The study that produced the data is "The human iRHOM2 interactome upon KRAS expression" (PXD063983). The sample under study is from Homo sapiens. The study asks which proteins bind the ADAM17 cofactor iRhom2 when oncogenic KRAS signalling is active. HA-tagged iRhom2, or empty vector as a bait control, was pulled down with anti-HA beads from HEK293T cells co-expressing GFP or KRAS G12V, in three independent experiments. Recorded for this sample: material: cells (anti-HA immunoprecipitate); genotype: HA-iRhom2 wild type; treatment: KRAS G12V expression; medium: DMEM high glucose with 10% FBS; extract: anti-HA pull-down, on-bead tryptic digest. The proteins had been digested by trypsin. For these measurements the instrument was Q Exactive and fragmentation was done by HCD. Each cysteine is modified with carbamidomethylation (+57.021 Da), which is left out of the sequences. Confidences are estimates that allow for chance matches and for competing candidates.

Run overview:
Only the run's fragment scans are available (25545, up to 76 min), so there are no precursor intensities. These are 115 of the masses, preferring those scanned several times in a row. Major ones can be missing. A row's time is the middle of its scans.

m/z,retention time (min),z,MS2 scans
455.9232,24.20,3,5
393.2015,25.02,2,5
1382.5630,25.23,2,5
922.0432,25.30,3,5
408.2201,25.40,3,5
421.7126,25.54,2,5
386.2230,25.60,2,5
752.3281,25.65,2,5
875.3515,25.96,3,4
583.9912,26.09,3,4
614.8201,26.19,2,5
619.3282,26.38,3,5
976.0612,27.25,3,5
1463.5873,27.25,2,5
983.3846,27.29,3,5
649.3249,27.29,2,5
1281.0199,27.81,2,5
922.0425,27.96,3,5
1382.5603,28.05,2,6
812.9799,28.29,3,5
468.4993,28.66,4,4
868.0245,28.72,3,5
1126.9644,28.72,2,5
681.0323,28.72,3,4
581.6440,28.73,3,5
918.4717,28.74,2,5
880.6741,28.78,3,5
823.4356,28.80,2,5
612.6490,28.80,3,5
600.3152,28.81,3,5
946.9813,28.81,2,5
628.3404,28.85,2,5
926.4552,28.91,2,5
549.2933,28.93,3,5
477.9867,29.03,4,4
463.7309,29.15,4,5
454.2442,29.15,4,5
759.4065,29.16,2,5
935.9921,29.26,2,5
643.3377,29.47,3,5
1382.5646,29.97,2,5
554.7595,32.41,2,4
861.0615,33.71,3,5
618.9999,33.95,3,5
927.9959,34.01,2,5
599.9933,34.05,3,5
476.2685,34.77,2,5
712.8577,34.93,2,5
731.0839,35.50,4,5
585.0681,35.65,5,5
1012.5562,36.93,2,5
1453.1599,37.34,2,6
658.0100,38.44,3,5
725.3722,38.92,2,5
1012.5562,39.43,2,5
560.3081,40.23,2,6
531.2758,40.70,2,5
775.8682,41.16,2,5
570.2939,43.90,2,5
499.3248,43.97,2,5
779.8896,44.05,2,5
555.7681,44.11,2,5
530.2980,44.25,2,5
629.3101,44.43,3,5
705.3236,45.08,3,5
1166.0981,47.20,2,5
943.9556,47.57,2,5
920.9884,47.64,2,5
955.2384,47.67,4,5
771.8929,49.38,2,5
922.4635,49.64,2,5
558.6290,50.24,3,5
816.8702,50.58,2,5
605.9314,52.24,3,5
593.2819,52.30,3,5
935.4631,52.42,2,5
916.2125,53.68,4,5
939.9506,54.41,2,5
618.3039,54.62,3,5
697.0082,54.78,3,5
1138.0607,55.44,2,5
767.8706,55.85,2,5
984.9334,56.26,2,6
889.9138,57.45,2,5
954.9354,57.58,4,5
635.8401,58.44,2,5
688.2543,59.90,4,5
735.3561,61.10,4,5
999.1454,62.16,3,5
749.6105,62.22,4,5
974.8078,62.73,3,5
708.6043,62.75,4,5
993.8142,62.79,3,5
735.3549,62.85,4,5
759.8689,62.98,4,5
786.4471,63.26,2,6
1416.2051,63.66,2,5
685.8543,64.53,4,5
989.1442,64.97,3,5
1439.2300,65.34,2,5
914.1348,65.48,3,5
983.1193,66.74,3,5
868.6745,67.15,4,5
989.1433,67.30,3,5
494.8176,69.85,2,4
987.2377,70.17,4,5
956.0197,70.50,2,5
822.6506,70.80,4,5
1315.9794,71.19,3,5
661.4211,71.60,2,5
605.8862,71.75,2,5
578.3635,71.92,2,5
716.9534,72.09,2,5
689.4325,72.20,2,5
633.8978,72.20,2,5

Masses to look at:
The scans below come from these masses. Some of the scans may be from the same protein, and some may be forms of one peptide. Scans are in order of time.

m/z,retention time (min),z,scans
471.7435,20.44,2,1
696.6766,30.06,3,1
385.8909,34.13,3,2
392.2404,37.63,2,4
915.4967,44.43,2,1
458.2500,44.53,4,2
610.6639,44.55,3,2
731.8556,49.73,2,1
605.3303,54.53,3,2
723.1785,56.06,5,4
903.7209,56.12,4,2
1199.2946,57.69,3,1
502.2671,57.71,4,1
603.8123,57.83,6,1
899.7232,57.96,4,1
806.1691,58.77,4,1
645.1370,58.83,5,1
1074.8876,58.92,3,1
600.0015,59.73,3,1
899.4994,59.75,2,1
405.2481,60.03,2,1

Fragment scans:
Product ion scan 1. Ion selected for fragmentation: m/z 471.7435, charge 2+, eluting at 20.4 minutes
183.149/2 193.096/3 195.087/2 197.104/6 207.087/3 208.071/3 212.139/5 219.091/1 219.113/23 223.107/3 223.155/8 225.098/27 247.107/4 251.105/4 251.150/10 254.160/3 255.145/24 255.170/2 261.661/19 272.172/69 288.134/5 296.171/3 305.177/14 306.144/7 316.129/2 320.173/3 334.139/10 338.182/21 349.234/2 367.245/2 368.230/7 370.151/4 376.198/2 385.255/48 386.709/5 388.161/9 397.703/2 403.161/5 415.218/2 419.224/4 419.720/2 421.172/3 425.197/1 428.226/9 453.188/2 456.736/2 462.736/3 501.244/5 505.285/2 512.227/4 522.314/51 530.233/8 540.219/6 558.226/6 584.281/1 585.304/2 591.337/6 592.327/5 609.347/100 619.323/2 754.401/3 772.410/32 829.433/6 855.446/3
Fragment assignments:
mz,ion
272.172,y(2) +PR
385.255,y(3) +L
522.314,y(4) +H
261.661,y(4)++
609.347,y(5) +S
305.177,y(5)++
772.410,y(6) +Y
386.709,y(6)++
829.433,y(7) +G
415.218,y(7)++
334.139,b(3) +[Delta:H(2)C(2)]-SGY
421.172,b(4) +S
558.226,b(5) +H
254.160,y(2)-H2O
255.145,y(2)-NH3
367.245,y(3)-H2O
368.230,y(3)-NH3
505.285,y(4)-NH3
591.337,y(5)-H2O
296.171,y(5)-H2O++
754.401,y(6)-H2O
316.129,b(3)-H2O
403.161,b(4)-H2O
540.219,b(5)-H2O
306.144,a(3)
530.233,a(5)
462.736,parent-H2O++
197.104,internal SH-CO
207.087,internal SH-H2O
223.107,internal YS-CO
223.155,internal HL-CO
225.098,internal SH
251.105,internal YS
251.150,internal HL
320.173,internal SHL-H2O
338.182,internal SHL
370.151,internal YSH-H2O
388.161,internal YSH
501.244,internal YSHL
Best match: [Delta:H(2)C(2)]-SGYSHLPR (confidence 0.90)

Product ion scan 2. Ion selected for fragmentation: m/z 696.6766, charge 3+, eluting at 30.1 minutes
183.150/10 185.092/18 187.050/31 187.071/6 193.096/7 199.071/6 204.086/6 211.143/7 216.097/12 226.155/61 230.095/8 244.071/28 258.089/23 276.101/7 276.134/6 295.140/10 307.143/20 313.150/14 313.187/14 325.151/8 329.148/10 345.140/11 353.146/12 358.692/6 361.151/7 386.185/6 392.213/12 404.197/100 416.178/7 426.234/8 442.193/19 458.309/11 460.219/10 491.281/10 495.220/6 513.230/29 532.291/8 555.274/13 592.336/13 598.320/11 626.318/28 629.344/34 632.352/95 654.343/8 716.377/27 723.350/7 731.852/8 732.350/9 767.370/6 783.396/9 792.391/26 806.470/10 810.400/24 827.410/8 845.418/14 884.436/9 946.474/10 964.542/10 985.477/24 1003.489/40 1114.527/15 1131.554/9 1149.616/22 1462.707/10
Fragment assignments:
mz,ion
307.143,y(2) +CK
404.197,y(3) +P
532.291,y(4) +K
629.344,y(5) +P
716.377,y(6) +S
358.692,y(6)++
845.418,y(7) +E
946.474,y(8) +T
1003.489,y(9) +G
1131.554,y(10) +Q
1462.707,y(13) +PSF
731.852,y(13)++
767.370,y(14)++ +A
211.143,b(2) +LP
426.234,b(4) +SQ
555.274,b(5) +E
626.318,b(6) +A
810.400,b(8) +PS
386.185,y(3)-H2O
827.410,y(7)-H2O
985.477,y(9)-H2O
1114.527,y(10)-NH3
792.391,b(8)-H2O
183.150,a(2)
598.320,a(6)
185.092,internal PS
216.097,internal SQ
226.155,internal PK
230.095,internal PC-CO
258.089,internal PC
276.134,internal FQ
295.140,internal PSQ-H2O
313.150,internal PSQ
313.187,internal SPK
329.148,internal QEA
345.140,internal SQE
416.178,internal SQEA
442.193,internal PSQE
460.219,internal PSFQ
513.230,internal PSQEA
732.350,y(13)++ isotope
Best match: LPSQEAPSFQGTESPKPCK (confidence 0.99)

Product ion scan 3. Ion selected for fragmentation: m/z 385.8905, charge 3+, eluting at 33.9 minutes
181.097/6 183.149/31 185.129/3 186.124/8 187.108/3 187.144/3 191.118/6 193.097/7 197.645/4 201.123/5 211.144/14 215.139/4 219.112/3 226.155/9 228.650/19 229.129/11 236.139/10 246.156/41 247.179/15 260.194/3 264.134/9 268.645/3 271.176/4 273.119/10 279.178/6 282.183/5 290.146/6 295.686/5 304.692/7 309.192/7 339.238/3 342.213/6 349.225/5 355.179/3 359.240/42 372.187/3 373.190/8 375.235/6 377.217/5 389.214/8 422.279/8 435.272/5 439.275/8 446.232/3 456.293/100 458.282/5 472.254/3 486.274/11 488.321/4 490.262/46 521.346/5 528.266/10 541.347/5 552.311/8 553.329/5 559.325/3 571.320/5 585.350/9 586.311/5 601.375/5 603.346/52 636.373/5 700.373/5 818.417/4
Fragment assignments:
mz,ion
246.156,y(2) +AR
359.240,y(3) +L
456.293,y(4) +P
228.650,y(4)++
571.320,y(5) +D
373.190,b(3) +M[Oxidation]PK
486.274,b(4) +I
700.373,b(6) +VD
229.129,y(2)-NH3
342.213,y(3)-NH3
181.097,b(2)-CH4SO
309.192,b(3)-CH4SO
355.179,b(3)-H2O
422.279,b(4)-CH4SO
521.346,b(5)-CH4SO
636.373,b(6)-CH4SO
458.282,a(4)
282.183,internal PLA
339.238,internal PKI
Best match: M[Oxidation]PKIVDPLAR (confidence 0.99)

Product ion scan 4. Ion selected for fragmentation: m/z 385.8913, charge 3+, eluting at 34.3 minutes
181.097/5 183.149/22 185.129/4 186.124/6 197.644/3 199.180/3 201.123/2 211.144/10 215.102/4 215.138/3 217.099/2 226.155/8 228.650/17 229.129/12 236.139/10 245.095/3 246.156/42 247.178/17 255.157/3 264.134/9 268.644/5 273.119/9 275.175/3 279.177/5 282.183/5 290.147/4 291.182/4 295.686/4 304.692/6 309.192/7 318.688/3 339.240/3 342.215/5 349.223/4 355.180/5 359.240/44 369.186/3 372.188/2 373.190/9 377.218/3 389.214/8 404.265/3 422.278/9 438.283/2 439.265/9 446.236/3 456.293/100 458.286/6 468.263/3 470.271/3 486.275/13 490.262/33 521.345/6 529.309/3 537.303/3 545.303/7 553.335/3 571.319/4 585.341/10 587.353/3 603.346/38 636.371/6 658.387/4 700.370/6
Same precursor as scan 3 and at about the same time. The peaks in common include scan 3's b(3), b(4), b(6), y(2), y(3), y(4), y(4)++ and y(5).
Fragment assignments:
mz,ion
246.156,y(2) +AR
359.240,y(3) +L
456.293,y(4) +P
228.650,y(4)++
571.319,y(5) +D
245.095,b(2) +M[Oxidation]P
373.190,b(3) +K
486.275,b(4) +I
585.341,b(5) +V
700.370,b(6) +D
229.129,y(2)-NH3
342.215,y(3)-NH3
438.283,y(4)-H2O
439.265,y(4)-NH3
181.097,b(2)-CH4SO
309.192,b(3)-CH4SO
355.180,b(3)-H2O
422.278,b(4)-CH4SO
468.263,b(4)-H2O
521.345,b(5)-CH4SO
636.371,b(6)-CH4SO
217.099,a(2)
183.149,internal PL-CO
185.129,internal LA
211.144,internal PL
215.102,internal VD
226.155,internal PK
282.183,internal PLA
339.240,internal PKI
553.335,internal PKIVD
Best match: M[Oxidation]PKIVDPLAR (confidence 0.99)

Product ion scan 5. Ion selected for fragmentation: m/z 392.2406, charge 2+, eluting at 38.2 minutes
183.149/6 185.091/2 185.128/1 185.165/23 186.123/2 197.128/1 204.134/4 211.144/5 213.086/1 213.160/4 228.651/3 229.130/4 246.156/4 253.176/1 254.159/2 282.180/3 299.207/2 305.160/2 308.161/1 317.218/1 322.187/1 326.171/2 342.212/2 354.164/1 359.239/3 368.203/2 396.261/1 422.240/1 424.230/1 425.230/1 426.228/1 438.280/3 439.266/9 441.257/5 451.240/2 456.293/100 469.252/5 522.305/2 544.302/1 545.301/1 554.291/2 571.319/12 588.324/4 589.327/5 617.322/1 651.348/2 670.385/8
Relative to scan 3, the neutral mass is about 372.18 Da lighter. The peaks in common include scan 3's y(2), y(3), y(4), y(4)++ and y(5).
Fragment assignments:
mz,ion
246.156,y(2) +AR
359.239,y(3) +L
456.293,y(4) +P
228.651,y(4)++
571.319,y(5) +D
670.385,y(6) +V
213.160,b(2) +IV
229.130,y(2)-NH3
342.212,y(3)-NH3
438.280,y(4)-H2O
439.266,y(4)-NH3
554.291,y(5)-NH3
185.165,a(2)
183.149,internal PL-CO
185.091,internal DP-CO
185.128,internal LA
211.144,internal PL
213.086,internal DP
282.180,internal PLA
326.171,internal DPL
Best match: IVDPLAR (confidence 0.99)

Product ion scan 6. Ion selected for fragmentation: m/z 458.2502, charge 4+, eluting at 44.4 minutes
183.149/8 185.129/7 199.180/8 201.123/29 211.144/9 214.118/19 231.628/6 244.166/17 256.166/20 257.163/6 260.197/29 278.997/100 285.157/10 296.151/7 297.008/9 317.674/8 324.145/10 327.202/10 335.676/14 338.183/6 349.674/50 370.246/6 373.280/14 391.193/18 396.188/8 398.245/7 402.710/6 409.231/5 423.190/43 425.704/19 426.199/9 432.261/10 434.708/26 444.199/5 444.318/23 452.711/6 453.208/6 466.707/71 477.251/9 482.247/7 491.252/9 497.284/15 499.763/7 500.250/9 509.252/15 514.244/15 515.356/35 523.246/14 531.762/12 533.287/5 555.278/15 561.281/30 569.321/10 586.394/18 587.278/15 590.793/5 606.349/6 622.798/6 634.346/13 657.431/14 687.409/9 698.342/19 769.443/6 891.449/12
Fragment assignments:
mz,ion
260.197,y(2) +LK
373.280,y(3) +L
444.318,y(4) +A
515.356,y(5) +A
586.394,y(6) +A
657.431,y(7) +A
561.281,b(5)
698.342,b(6) +H
349.674,b(6)++
423.190,b(7)++ +M[Oxidation]
466.707,b(8)++ +S
523.246,b(9)++ +L
587.278,b(10)++ +Q
622.798,b(11)++ +A
497.284,b(5)-CH4SO
634.346,b(6)-CH4SO
514.244,b(9)-H2O++
533.287,a(5)
214.118,internal AAA
256.166,internal AAL
285.157,internal AAAA
327.202,internal AAAL
Best match: RM[Oxidation]SVAHM[Oxidation]SLQAAAALLK (confidence 0.99)

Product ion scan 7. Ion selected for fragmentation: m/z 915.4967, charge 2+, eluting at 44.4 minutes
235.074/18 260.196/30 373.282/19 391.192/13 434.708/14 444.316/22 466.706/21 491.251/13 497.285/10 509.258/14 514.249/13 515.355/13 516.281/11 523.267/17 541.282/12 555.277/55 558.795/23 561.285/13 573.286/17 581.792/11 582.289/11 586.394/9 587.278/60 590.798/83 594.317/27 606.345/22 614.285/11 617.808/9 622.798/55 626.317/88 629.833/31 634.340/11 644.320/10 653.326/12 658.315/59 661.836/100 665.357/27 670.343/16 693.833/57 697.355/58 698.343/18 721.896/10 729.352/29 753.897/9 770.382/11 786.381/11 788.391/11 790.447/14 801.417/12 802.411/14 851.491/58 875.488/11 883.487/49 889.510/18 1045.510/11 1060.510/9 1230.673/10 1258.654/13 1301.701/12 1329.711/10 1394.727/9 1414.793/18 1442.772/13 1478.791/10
Same neutral mass as scan 6, in a different charge state and at about the same time. Recurring here: scan 6's b(8)++, b(10)++, b(11)++, y(2), y(3), y(4), y(5) and y(6).
Fragment assignments:
mz,ion
260.196,y(2) +LK
373.282,y(3) +L
444.316,y(4) +A
515.355,y(5) +A
586.394,y(6) +A
561.285,b(5)
698.343,b(6) +H
466.706,b(8)++ +M[Oxidation]S
587.278,b(10)++ +LQ
622.798,b(11)++ +A
658.315,b(12)++ +A
693.833,b(13)++ +A
729.352,b(14)++ +A
497.285,b(5)-CH4SO
634.340,b(6)-CH4SO
514.249,b(9)-H2O++
614.285,b(11)-NH3++
670.343,a(6)
883.487,parent-CH4SO++
Best match: RM[Oxidation]SVAHM[Oxidation]SLQAAAALLK (confidence 0.99)

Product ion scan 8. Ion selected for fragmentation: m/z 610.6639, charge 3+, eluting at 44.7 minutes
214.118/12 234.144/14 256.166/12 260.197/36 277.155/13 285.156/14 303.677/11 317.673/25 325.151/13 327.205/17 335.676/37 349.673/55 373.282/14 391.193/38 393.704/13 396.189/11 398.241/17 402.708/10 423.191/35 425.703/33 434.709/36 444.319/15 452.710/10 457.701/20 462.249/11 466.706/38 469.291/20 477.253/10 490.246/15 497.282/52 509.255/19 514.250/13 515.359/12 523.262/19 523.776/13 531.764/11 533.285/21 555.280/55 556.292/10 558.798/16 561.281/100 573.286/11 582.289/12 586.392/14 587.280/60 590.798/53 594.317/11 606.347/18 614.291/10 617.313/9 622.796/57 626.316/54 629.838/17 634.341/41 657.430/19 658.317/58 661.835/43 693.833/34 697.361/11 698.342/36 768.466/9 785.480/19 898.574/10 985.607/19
Same neutral mass as scan 6, at another charge and at about the same time. Shared peaks include scan 6's b(10)++, b(11)++, y(2), y(3), y(4), y(5), y(6) and y(7).
Fragment assignments:
mz,ion
260.197,y(2) +LK
373.282,y(3) +L
444.319,y(4) +A
515.359,y(5) +A
586.392,y(6) +A
657.430,y(7) +A
785.480,y(8) +Q
898.574,y(9) +L
985.607,y(10) +S
490.246,b(4)
561.281,b(5) +A
698.342,b(6) +H
349.673,b(6)++
423.191,b(7)++ +M[Oxidation]
466.706,b(8)++ +S
587.280,b(10)++ +LQ
622.796,b(11)++ +A
658.317,b(12)++ +A
693.833,b(13)++ +A
768.466,y(8)-NH3
497.282,b(5)-CH4SO
634.341,b(6)-CH4SO
457.701,b(8)-H2O++
514.250,b(9)-H2O++
614.291,b(11)-NH3++
462.249,a(4)
533.285,a(5)
214.118,internal AAA
256.166,internal AAL
285.156,internal AAAA
327.205,internal AAAL
Best match: RM[Oxidation]SVAHM[Oxidation]SLQAAAALLK (confidence 0.99)

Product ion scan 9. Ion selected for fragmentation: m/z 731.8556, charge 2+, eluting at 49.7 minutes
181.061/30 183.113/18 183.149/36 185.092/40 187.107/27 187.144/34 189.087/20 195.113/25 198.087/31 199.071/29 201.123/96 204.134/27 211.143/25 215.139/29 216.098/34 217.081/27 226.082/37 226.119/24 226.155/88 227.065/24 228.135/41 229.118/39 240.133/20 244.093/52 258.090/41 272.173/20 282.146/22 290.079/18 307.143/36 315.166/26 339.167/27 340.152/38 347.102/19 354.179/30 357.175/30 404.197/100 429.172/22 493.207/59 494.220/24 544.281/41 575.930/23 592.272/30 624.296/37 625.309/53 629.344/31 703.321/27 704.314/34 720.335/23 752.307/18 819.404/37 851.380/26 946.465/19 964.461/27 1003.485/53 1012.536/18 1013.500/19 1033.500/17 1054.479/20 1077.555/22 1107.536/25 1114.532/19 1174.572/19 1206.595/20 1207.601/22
Against scan 2, the neutral mass is about 625.31 Da lighter. Shared peaks include scan 2's y(2), y(3), y(5), y(8) and y(9). Moved by the same mass: scan 2's b(8) to 185.092 (b(2) here).
Fragment assignments:
mz,ion
307.143,y(2) +CK
404.197,y(3) +P
629.344,y(5) +PK
946.465,y(8) +TES
1003.485,y(9) +G
185.092,b(2) +PS
Best match: PSFQGTESPKPCK (confidence 0.80)

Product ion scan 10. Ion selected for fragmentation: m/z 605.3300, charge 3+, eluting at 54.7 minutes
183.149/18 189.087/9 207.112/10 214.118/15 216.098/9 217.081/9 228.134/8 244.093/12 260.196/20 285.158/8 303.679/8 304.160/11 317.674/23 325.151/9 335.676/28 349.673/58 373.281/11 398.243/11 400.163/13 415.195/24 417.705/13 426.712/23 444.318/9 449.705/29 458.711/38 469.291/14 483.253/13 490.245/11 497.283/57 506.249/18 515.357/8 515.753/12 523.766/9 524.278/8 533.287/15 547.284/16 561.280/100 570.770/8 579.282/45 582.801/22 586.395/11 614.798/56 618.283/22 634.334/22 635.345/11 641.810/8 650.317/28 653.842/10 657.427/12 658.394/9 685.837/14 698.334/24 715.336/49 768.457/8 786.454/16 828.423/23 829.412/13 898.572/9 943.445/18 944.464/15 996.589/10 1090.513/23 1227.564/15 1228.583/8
Compared with scan 8, this peptide measures about 16.00 Da lighter. The peaks in common include that scan's b(6)++, y(2), y(3), y(4), y(5), y(6), y(7) and y(9). Shifted by that mass, divided by the ion's charge: that scan's b(7)++ to 415.195, b(8)++ to 458.711, b(10)++ to 579.282, b(11)++ to 614.798, b(12)++ to 650.317.
Fragment assignments:
mz,ion
260.196,y(2) +LK
373.281,y(3) +L
444.318,y(4) +A
515.357,y(5) +A
586.395,y(6) +A
657.427,y(7) +A
898.572,y(9) +LQ
490.245,b(4)
561.280,b(5) +A
698.334,b(6) +H
349.673,b(6)++
415.195,b(7)++ +M
458.711,b(8)++ +S
579.282,b(10)++ +LQ
1228.583,b(11) +A
614.798,b(11)++
650.317,b(12)++ +A
685.837,b(13)++ +A
768.457,y(8)-NH3
497.283,b(5)-CH4SO
449.705,b(8)-H2O++
506.249,b(9)-H2O++
570.770,b(10)-NH3++
641.810,b(12)-NH3++
533.287,a(5)
214.118,internal AAA
285.158,internal AAAA
Best match: RM[Oxidation]SVAHMSLQAAAALLK (confidence 0.99)
Probable co-eluting peptide: INEMVHFDLPGQEER [z=3] - b(2) 228.134, y(2) 304.160, y(5) 618.283, y(6) 715.336, y(7) 828.423, y(8) 943.445, y(9) 1090.513

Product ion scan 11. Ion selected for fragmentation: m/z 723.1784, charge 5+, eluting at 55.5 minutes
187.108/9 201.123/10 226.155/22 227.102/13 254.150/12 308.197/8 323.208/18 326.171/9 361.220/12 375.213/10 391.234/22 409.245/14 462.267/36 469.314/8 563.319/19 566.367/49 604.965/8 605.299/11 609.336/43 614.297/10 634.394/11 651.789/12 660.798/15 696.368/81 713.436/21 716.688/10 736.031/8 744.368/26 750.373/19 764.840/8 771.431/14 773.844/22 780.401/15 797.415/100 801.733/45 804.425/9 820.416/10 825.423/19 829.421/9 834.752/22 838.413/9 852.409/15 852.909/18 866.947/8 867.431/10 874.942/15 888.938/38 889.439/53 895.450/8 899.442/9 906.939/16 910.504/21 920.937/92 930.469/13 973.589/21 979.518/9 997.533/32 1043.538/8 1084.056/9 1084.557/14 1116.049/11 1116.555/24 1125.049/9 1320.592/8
Fragment assignments: nothing assigned
Best match: not identified

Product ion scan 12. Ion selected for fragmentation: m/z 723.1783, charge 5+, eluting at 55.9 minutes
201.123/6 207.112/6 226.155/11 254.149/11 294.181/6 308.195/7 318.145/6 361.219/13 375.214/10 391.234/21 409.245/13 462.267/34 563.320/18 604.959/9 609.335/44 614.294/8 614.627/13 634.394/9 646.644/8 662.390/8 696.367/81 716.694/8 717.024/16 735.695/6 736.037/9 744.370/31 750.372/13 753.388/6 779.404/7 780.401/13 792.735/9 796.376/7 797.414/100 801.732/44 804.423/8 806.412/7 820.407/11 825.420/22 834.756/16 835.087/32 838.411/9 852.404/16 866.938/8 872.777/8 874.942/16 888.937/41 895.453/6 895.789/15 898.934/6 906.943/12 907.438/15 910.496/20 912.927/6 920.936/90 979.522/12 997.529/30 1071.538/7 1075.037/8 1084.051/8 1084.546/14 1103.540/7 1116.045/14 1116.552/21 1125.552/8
Fragment assignments: nothing assigned
Best match: no reliable match

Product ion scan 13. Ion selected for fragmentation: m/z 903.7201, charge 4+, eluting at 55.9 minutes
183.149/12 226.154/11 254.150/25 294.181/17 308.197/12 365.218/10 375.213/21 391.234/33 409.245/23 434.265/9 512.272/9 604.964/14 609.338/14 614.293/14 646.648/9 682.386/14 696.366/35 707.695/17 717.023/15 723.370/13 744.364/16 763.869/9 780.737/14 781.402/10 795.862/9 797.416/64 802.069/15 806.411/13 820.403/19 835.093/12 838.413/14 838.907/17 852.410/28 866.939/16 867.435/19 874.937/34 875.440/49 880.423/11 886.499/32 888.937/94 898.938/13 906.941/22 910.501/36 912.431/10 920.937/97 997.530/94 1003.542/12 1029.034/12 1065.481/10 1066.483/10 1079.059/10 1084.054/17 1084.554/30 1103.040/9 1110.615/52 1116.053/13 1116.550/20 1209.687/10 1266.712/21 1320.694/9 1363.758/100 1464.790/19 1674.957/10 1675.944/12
Fragment assignments:
mz,ion
696.366,y(6)
797.416,y(7) +T
910.501,y(8) +L
997.530,y(9) +S
1110.615,y(10) +L
1209.687,y(11) +V
1266.712,y(12) +G
1363.758,y(13) +P
682.386,y(13)++
1464.790,y(14) +T
1674.957,y(16) +PL
886.499,y(17)++ +P
375.213,b(3) +AFR
512.272,b(4) +H
609.338,b(5) +P
795.862,b(13)++
920.937,b(15)++ +P[Oxidation]H
614.293,b(15)+++
1084.554,b(29)+++
1065.481,b(9)-CH4SO
1116.053,b(19)-H2O++
254.150,internal PGV
308.197,internal PPL
409.245,internal PPLT
1066.483,b(9)-CH4SO isotope
1116.550,b(19)-H2O++ isotope
Best match: AFRHPEEM[Oxidation]DRPHAP[Oxidation]HPPLTPGVLSLTSFTSVR (confidence 0.15); alternatively AFRHPEEM[Oxidation]DRPHAPH[Oxidation]PPLTPGVLSLTSFTSVR (confidence 0.10)

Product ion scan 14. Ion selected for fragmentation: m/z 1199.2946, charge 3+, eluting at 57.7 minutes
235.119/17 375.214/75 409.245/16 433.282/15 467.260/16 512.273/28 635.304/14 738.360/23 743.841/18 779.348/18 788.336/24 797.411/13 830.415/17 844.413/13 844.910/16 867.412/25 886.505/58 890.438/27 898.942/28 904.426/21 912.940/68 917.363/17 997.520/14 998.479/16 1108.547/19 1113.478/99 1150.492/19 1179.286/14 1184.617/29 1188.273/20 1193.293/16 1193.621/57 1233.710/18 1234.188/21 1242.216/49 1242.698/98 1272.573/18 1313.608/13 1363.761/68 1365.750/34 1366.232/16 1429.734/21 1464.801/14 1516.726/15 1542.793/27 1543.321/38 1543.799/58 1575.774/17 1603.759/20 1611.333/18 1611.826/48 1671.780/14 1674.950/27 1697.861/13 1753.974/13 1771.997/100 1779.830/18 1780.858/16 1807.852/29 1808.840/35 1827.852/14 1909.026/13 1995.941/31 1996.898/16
Fragment assignments:
mz,ion
797.411,y(7)
997.520,y(9) +SL
1363.761,y(13)
1464.801,y(14) +T
1674.950,y(16) +PL
1771.997,y(17) +P
886.505,y(17)++
1909.026,y(18) +H
1234.188,y(23)++
1429.734,y(26)++ +EM[Oxidation]D
1542.793,y(28)++ +PE
1611.333,y(29)++ +H
375.214,b(3) +AFR
512.273,b(4) +H
738.360,b(6) +PE
867.412,b(7) +E
1753.974,y(17)-H2O
1108.547,b(19)-NH3++
1193.293,parent-H2O+++
1193.621,parent-NH3+++
409.245,internal PPLT
1611.826,y(29)++ isotope
Best match: AFRHPEEM[Oxidation]DRPHAPHPPLTPGVLSLTSFTSVR (confidence 0.80)

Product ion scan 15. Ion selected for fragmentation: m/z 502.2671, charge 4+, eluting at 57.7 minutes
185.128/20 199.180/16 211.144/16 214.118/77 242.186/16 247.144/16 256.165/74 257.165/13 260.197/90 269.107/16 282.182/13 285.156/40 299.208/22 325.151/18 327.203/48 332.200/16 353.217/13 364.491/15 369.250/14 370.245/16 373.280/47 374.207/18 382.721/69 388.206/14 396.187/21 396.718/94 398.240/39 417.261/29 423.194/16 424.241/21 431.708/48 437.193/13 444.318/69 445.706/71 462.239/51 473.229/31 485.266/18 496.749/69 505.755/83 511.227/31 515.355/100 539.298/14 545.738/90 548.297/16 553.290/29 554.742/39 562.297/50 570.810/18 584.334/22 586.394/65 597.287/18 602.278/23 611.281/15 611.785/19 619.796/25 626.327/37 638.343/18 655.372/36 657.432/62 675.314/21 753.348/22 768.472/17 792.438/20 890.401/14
Relative to scan 7, the neutral mass is about 176.06 Da heavier. Shared peaks include scan 7's y(2), y(3), y(4), y(5) and y(6). Shifted by that mass, divided by the ion's charge: scan 7's b(8)++ to 554.742 (b(9)++ here), b(10)++ to 675.314 (b(11)++ here).
Fragment assignments:
mz,ion
260.197,y(2) +LK
373.280,y(3) +L
444.318,y(4) +A
515.355,y(5) +A
586.394,y(6) +A
657.432,y(7) +A
753.348,b(6)
890.401,b(7) +H
445.706,b(7)++
511.227,b(8)++ +M
554.742,b(9)++ +S
611.281,b(10)++ +L
675.314,b(11)++ +Q
242.186,y(2)-H2O
485.266,b(4)-H3PO4
584.334,b(5)-H3PO4
655.372,b(6)-H3PO4
396.718,b(7)-H3PO4++
437.193,b(7)-NH3++
462.239,b(8)-H3PO4++
505.755,b(9)-H3PO4++
545.738,b(9)-H2O++
562.297,b(10)-H3PO4++
602.278,b(10)-H2O++
626.327,b(11)-H3PO4++
185.128,internal AL
214.118,internal AAA
256.165,internal AAL
269.107,internal HM
285.156,internal AAAA
327.203,internal AAAL
369.250,internal AALL
611.785,b(10)++ isotope
Best match: KRMS[Phospho]VAHMSLQAAAALLK (confidence 0.90)

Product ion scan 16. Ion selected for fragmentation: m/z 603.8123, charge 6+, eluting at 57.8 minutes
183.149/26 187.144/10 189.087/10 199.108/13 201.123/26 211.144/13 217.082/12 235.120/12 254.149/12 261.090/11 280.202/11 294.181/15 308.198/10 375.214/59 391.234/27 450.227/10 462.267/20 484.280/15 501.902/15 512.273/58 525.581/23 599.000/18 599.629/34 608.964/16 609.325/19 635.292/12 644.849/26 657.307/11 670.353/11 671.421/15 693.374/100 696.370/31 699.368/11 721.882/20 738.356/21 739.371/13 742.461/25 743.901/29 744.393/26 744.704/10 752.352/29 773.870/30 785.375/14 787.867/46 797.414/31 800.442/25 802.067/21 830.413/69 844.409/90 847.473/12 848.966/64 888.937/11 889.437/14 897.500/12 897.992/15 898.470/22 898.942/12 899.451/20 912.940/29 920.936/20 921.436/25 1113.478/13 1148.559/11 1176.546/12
Fragment assignments: nothing assigned
Best match: no reliable match

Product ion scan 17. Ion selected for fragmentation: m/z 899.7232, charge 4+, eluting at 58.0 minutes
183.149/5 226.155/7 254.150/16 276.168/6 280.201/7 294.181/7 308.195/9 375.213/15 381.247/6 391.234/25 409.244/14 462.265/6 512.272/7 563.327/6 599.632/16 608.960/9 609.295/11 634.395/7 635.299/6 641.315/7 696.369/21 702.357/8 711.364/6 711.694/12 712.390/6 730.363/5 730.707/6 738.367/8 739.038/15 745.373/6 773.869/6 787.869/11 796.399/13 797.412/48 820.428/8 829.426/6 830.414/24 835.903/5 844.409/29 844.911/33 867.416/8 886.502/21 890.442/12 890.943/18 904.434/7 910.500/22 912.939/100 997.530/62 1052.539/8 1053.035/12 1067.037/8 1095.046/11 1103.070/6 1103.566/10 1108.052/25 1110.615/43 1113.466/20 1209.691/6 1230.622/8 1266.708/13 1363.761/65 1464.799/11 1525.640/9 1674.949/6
Fragment assignments:
mz,ion
462.265,y(4)
696.369,y(6) +SF
797.412,y(7) +T
910.500,y(8) +L
997.530,y(9) +S
1110.615,y(10) +L
1209.691,y(11) +V
1266.708,y(12) +G
1363.761,y(13) +P
1464.799,y(14) +T
1674.949,y(16) +PL
886.502,y(17)++ +P
375.213,b(3) +AFR
512.272,b(4) +H
738.367,b(6) +PE
867.416,b(7) +E
912.939,b(15)++
608.960,b(15)+++
796.399,b(21)+++
829.426,b(22)+++ +V
1108.052,b(19)-H2O++
254.150,internal PGV
308.195,internal PPL
409.244,internal PPLT
609.295,b(15)+++ isotope
Best match: AFRHPEEM[Oxidation]DRPHAPHPPLTPGVLSLTSFTSVR (confidence 0.70); alternatively AFRHPEEMDRPHAPH[Oxidation]PPLTPGVLSLTSFTSVR (confidence 0.10)

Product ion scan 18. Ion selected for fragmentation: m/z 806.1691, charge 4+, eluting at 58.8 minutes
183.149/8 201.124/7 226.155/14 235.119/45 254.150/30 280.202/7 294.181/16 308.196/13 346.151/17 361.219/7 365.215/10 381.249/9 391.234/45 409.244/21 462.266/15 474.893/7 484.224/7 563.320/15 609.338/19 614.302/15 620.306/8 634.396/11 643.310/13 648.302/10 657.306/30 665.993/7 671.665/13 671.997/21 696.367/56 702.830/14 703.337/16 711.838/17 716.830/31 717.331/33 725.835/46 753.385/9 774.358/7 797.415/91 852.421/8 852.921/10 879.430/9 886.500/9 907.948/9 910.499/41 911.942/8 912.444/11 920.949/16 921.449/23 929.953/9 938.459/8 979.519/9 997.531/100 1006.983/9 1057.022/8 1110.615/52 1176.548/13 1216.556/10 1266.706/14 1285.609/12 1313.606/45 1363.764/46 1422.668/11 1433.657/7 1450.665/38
Fragment assignments:
mz,ion
361.219,y(3) +SVR
462.266,y(4) +T
609.338,y(5) +F
696.367,y(6) +S
797.415,y(7) +T
910.499,y(8) +L
997.531,y(9) +S
1110.615,y(10) +L
1266.706,y(12) +GV
1363.764,y(13) +P
886.500,y(17)++
235.119,b(2) +HP
979.519,y(9)-H2O
346.151,b(3)-H2O
201.124,internal LS
254.150,internal PGV
308.196,internal PPL
409.244,internal PPLT
563.320,internal PPLTPG
Best match: HPEEM[Oxidation]DRPHAPHPPLTPGVLSLTSFTSVR (confidence 0.90)

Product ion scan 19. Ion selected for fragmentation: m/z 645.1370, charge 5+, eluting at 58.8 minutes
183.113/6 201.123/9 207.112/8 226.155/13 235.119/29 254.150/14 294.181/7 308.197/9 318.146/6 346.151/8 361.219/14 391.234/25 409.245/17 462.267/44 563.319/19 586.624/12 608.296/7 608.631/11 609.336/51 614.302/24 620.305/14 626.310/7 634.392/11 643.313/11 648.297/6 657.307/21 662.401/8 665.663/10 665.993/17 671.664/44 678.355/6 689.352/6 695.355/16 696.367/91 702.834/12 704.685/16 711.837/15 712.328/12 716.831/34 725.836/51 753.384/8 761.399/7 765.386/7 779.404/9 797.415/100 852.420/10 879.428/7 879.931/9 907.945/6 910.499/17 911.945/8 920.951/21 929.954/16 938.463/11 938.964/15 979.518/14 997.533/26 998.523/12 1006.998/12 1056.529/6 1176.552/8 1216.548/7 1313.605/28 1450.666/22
Fragment assignments:
mz,ion
361.219,y(3) +SVR
462.267,y(4) +T
609.336,y(5) +F
696.367,y(6) +S
797.415,y(7) +T
910.499,y(8) +L
997.533,y(9) +S
235.119,b(2) +HP
879.428,b(15)++
929.954,b(16)++ +T
620.305,b(16)+++
671.664,b(18)+++ +PG
704.685,b(19)+++ +V
678.355,y(6)-H2O
779.404,y(7)-H2O
979.518,y(9)-H2O
346.151,b(3)-H2O
183.113,internal LS-H2O
201.123,internal LS
254.150,internal PGV
308.197,internal PPL
409.245,internal PPLT
563.319,internal PPLTPG
879.931,b(15)++ isotope
Best match: HPEEM[Oxidation]DRPHAPHPPLTPGVLSLTSFTSVR (confidence 0.30)

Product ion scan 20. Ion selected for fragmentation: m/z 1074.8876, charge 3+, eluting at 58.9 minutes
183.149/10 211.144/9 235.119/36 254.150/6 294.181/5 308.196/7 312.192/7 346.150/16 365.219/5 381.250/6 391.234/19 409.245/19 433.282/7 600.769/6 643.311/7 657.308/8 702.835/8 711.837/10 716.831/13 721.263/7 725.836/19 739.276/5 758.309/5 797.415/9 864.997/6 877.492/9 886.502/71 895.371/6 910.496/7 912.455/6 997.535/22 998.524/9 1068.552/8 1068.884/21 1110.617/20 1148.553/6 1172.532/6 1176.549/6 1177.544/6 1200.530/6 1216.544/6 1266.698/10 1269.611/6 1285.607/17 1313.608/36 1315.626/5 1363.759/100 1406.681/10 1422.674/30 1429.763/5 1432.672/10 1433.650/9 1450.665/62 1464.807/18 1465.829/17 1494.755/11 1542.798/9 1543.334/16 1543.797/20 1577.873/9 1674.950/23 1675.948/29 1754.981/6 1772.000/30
Fragment assignments:
mz,ion
797.415,y(7)
910.496,y(8) +L
997.535,y(9) +S
1110.617,y(10) +L
1266.698,y(12) +GV
1363.759,y(13) +P
1464.807,y(14) +T
1577.873,y(15) +L
1674.950,y(16) +P
1772.000,y(17) +P
886.502,y(17)++
1429.763,y(26)++
1542.798,y(28)++ +PE
235.119,b(2) +HP
739.276,b(6)
895.371,b(7) +R
1200.530,b(10) +PHA
600.769,b(10)++
1754.981,y(17)-NH3
877.492,y(17)-H2O++
346.150,b(3)-H2O
721.263,b(6)-H2O
1422.674,b(26)-NH3++
1172.532,a(10)
1068.552,parent-H2O+++
1068.884,parent-NH3+++
183.149,internal PL-CO
211.144,internal PL
254.150,internal PGV
294.181,internal PLT-H2O
308.196,internal PPL
312.192,internal PLT
409.245,internal PPLT
1675.948,y(16) isotope
Best match: HPEEMDRPHAP[Oxidation]HPPLTPGVLSLTSFTSVR with an M+1 precursor (confidence 0.50); alternatively HPEEMDRPHAPH[Oxidation]PPLTPGVLSLTSFTSVR with an M+1 precursor (confidence 0.45)

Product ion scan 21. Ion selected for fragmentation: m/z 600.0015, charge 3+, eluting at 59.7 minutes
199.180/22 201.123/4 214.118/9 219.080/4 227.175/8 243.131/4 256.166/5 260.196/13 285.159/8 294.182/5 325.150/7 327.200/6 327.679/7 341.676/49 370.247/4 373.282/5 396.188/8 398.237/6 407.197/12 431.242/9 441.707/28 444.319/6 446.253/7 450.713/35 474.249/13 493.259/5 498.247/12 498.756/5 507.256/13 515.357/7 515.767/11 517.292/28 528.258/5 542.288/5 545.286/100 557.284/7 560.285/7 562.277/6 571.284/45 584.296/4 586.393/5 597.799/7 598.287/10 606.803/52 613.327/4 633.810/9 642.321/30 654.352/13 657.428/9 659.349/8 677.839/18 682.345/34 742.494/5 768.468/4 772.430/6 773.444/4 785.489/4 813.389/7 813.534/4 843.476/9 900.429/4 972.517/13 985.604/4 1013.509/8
Against scan 10, this peptide measures about 15.99 Da lighter. The peaks in common include that scan's y(2), y(3), y(4), y(5), y(6) and y(7). Shifted by that mass, divided by the ion's charge: scan 10's b(4) to 474.249, b(5) to 545.286, b(6) to 682.345, b(6)++ to 341.676, b(7)++ to 407.197.
Fragment assignments:
mz,ion
260.196,y(2) +LK
373.282,y(3) +L
444.319,y(4) +A
515.357,y(5) +A
586.393,y(6) +A
657.428,y(7) +A
785.489,y(8) +Q
985.604,y(10) +SL
474.249,b(4)
545.286,b(5) +A
682.345,b(6) +H
341.676,b(6)++
813.389,b(7) +M
407.197,b(7)++
450.713,b(8)++ +S
1013.509,b(9) +L
507.256,b(9)++
571.284,b(10)++ +Q
606.803,b(11)++ +A
642.321,b(12)++ +A
677.839,b(13)++ +A
768.468,y(8)-NH3
528.258,b(5)-NH3
441.707,b(8)-H2O++
498.247,b(9)-H2O++
562.277,b(10)-H2O++
597.799,b(11)-H2O++
598.287,b(11)-NH3++
633.810,b(12)-NH3++
446.253,a(4)
517.292,a(5)
654.352,a(6)
199.180,internal LL-CO
201.123,internal SL
214.118,internal AAA
219.080,internal MS
227.175,internal LL
256.166,internal AAL
327.200,internal AAAL
Best match: RMSVAHMSLQAAAALLK (confidence 0.99)

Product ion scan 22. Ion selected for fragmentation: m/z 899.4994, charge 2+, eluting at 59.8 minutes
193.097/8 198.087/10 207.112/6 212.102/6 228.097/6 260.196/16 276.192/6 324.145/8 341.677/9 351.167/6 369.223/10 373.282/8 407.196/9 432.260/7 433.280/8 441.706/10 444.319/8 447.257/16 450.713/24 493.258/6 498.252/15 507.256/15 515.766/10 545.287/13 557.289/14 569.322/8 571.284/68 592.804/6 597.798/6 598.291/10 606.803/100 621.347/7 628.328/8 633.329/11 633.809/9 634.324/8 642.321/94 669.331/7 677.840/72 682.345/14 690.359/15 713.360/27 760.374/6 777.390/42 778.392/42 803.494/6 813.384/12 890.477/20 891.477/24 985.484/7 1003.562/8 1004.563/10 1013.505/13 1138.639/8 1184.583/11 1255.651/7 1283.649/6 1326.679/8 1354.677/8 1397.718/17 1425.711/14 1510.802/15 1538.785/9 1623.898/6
Same neutral mass as scan 21, at another charge and at about the same time. Recurring here: that scan's b(9)++, b(10)++, b(11)++, b(12)++, b(13)++, y(2), y(3) and y(4).
Fragment assignments:
mz,ion
260.196,y(2) +LK
373.282,y(3) +L
444.319,y(4) +A
545.287,b(5)
682.345,b(6) +H
813.384,b(7) +M
450.713,b(8)++ +S
1013.505,b(9) +L
507.256,b(9)++
571.284,b(10)++ +Q
606.803,b(11)++ +A
642.321,b(12)++ +A
1354.677,b(13) +A
677.840,b(13)++
1425.711,b(14) +A
713.360,b(14)++
1538.785,b(15) +L
441.706,b(8)-H2O++
498.252,b(9)-H2O++
597.798,b(11)-H2O++
598.291,b(11)-NH3++
633.809,b(12)-NH3++
669.331,b(13)-NH3++
1326.679,a(13)
1397.718,a(14)
1510.802,a(15)
Best match: RMSVAHMSLQAAAALLK (confidence 0.99)

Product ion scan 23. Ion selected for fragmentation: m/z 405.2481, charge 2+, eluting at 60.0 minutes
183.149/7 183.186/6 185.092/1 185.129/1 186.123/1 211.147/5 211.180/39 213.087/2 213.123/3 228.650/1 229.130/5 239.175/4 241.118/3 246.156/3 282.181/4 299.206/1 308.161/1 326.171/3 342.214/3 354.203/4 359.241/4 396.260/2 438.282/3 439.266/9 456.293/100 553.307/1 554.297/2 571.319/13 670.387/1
Against scan 5, this peptide measures about 26.02 Da heavier. The peaks in common include that scan's y(2), y(3), y(4), y(4)++, y(5) and y(6). Moved by the same mass: that scan's b(2) to 239.175.
Fragment assignments:
mz,ion
246.156,y(2) +AR
359.241,y(3) +L
456.293,y(4) +P
228.650,y(4)++
571.319,y(5) +D
670.387,y(6) +V
239.175,b(2) +[Delta:H(2)C(2)]-IV
354.203,b(3) +D
229.130,y(2)-NH3
342.214,y(3)-NH3
438.282,y(4)-H2O
439.266,y(4)-NH3
553.307,y(5)-H2O
554.297,y(5)-NH3
211.180,a(2)
185.092,internal DP-CO
185.129,internal LA
213.087,internal DP
282.181,internal PLA
326.171,internal DPL
Best match: [Delta:H(2)C(2)]-IVDPLAR (confidence 0.90)

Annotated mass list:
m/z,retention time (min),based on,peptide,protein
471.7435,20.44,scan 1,[Delta:H(2)C(2)]-SGYSHLPR,RHBDF2
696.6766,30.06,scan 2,LPSQEAPSFQGTESPKPCK,RHBDF2
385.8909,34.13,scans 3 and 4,M[Oxidation]PKIVDPLAR,RHBDF2
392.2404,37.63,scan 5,IVDPLAR,RHBDF2
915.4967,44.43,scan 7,RM[Oxidation]SVAHM[Oxidation]SLQAAAALLK,RHBDF2
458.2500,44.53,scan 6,RM[Oxidation]SVAHM[Oxidation]SLQAAAALLK,RHBDF2
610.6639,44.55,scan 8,RM[Oxidation]SVAHM[Oxidation]SLQAAAALLK,RHBDF2
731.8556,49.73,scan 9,PSFQGTESPKPCK (uncertain),"RHBDF2, if the peptide is right"
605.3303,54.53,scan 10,RM[Oxidation]SVAHMSLQAAAALLK,RHBDF2
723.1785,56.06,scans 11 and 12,unknown,-
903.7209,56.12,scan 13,AFRHPEEM[Oxidation]DRPHAP[Oxidation]HPPLTPGVLSLTSFTSVR (only a guess),"RHBDF2, if the peptide is right"
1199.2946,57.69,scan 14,AFRHPEEM[Oxidation]DRPHAPHPPLTPGVLSLTSFTSVR (uncertain),"RHBDF2, if the peptide is right"
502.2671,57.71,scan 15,KRMS[Phospho]VAHMSLQAAAALLK,RHBDF2
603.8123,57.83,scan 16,unknown,-
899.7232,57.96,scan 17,AFRHPEEM[Oxidation]DRPHAPHPPLTPGVLSLTSFTSVR (site uncertain),RHBDF2
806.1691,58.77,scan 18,HPEEM[Oxidation]DRPHAPHPPLTPGVLSLTSFTSVR,RHBDF2
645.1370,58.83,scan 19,HPEEM[Oxidation]DRPHAPHPPLTPGVLSLTSFTSVR (only a guess),"RHBDF2, if the peptide is right"
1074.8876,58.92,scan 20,HPEEMDRPHAP[Oxidation]HPPLTPGVLSLTSFTSVR with an M+1 precursor (site uncertain),RHBDF2
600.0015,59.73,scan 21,RMSVAHMSLQAAAALLK,RHBDF2
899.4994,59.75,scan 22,RMSVAHMSLQAAAALLK,RHBDF2
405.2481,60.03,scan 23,[Delta:H(2)C(2)]-IVDPLAR,RHBDF2

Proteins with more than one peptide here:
- Scans 1, 2, 3, 4, 5, 6, 7, 8, 10, 15, 17, 18, 20, 21, 22 and 23: 8 peptides of Inactive rhomboid protein 2 (RHBDF2, Q6PJF5). These scans cover residues 164-192, 195-234 and 236-253 of its 856 residues. Scans 9, 13, 14 and 19 may belong here too.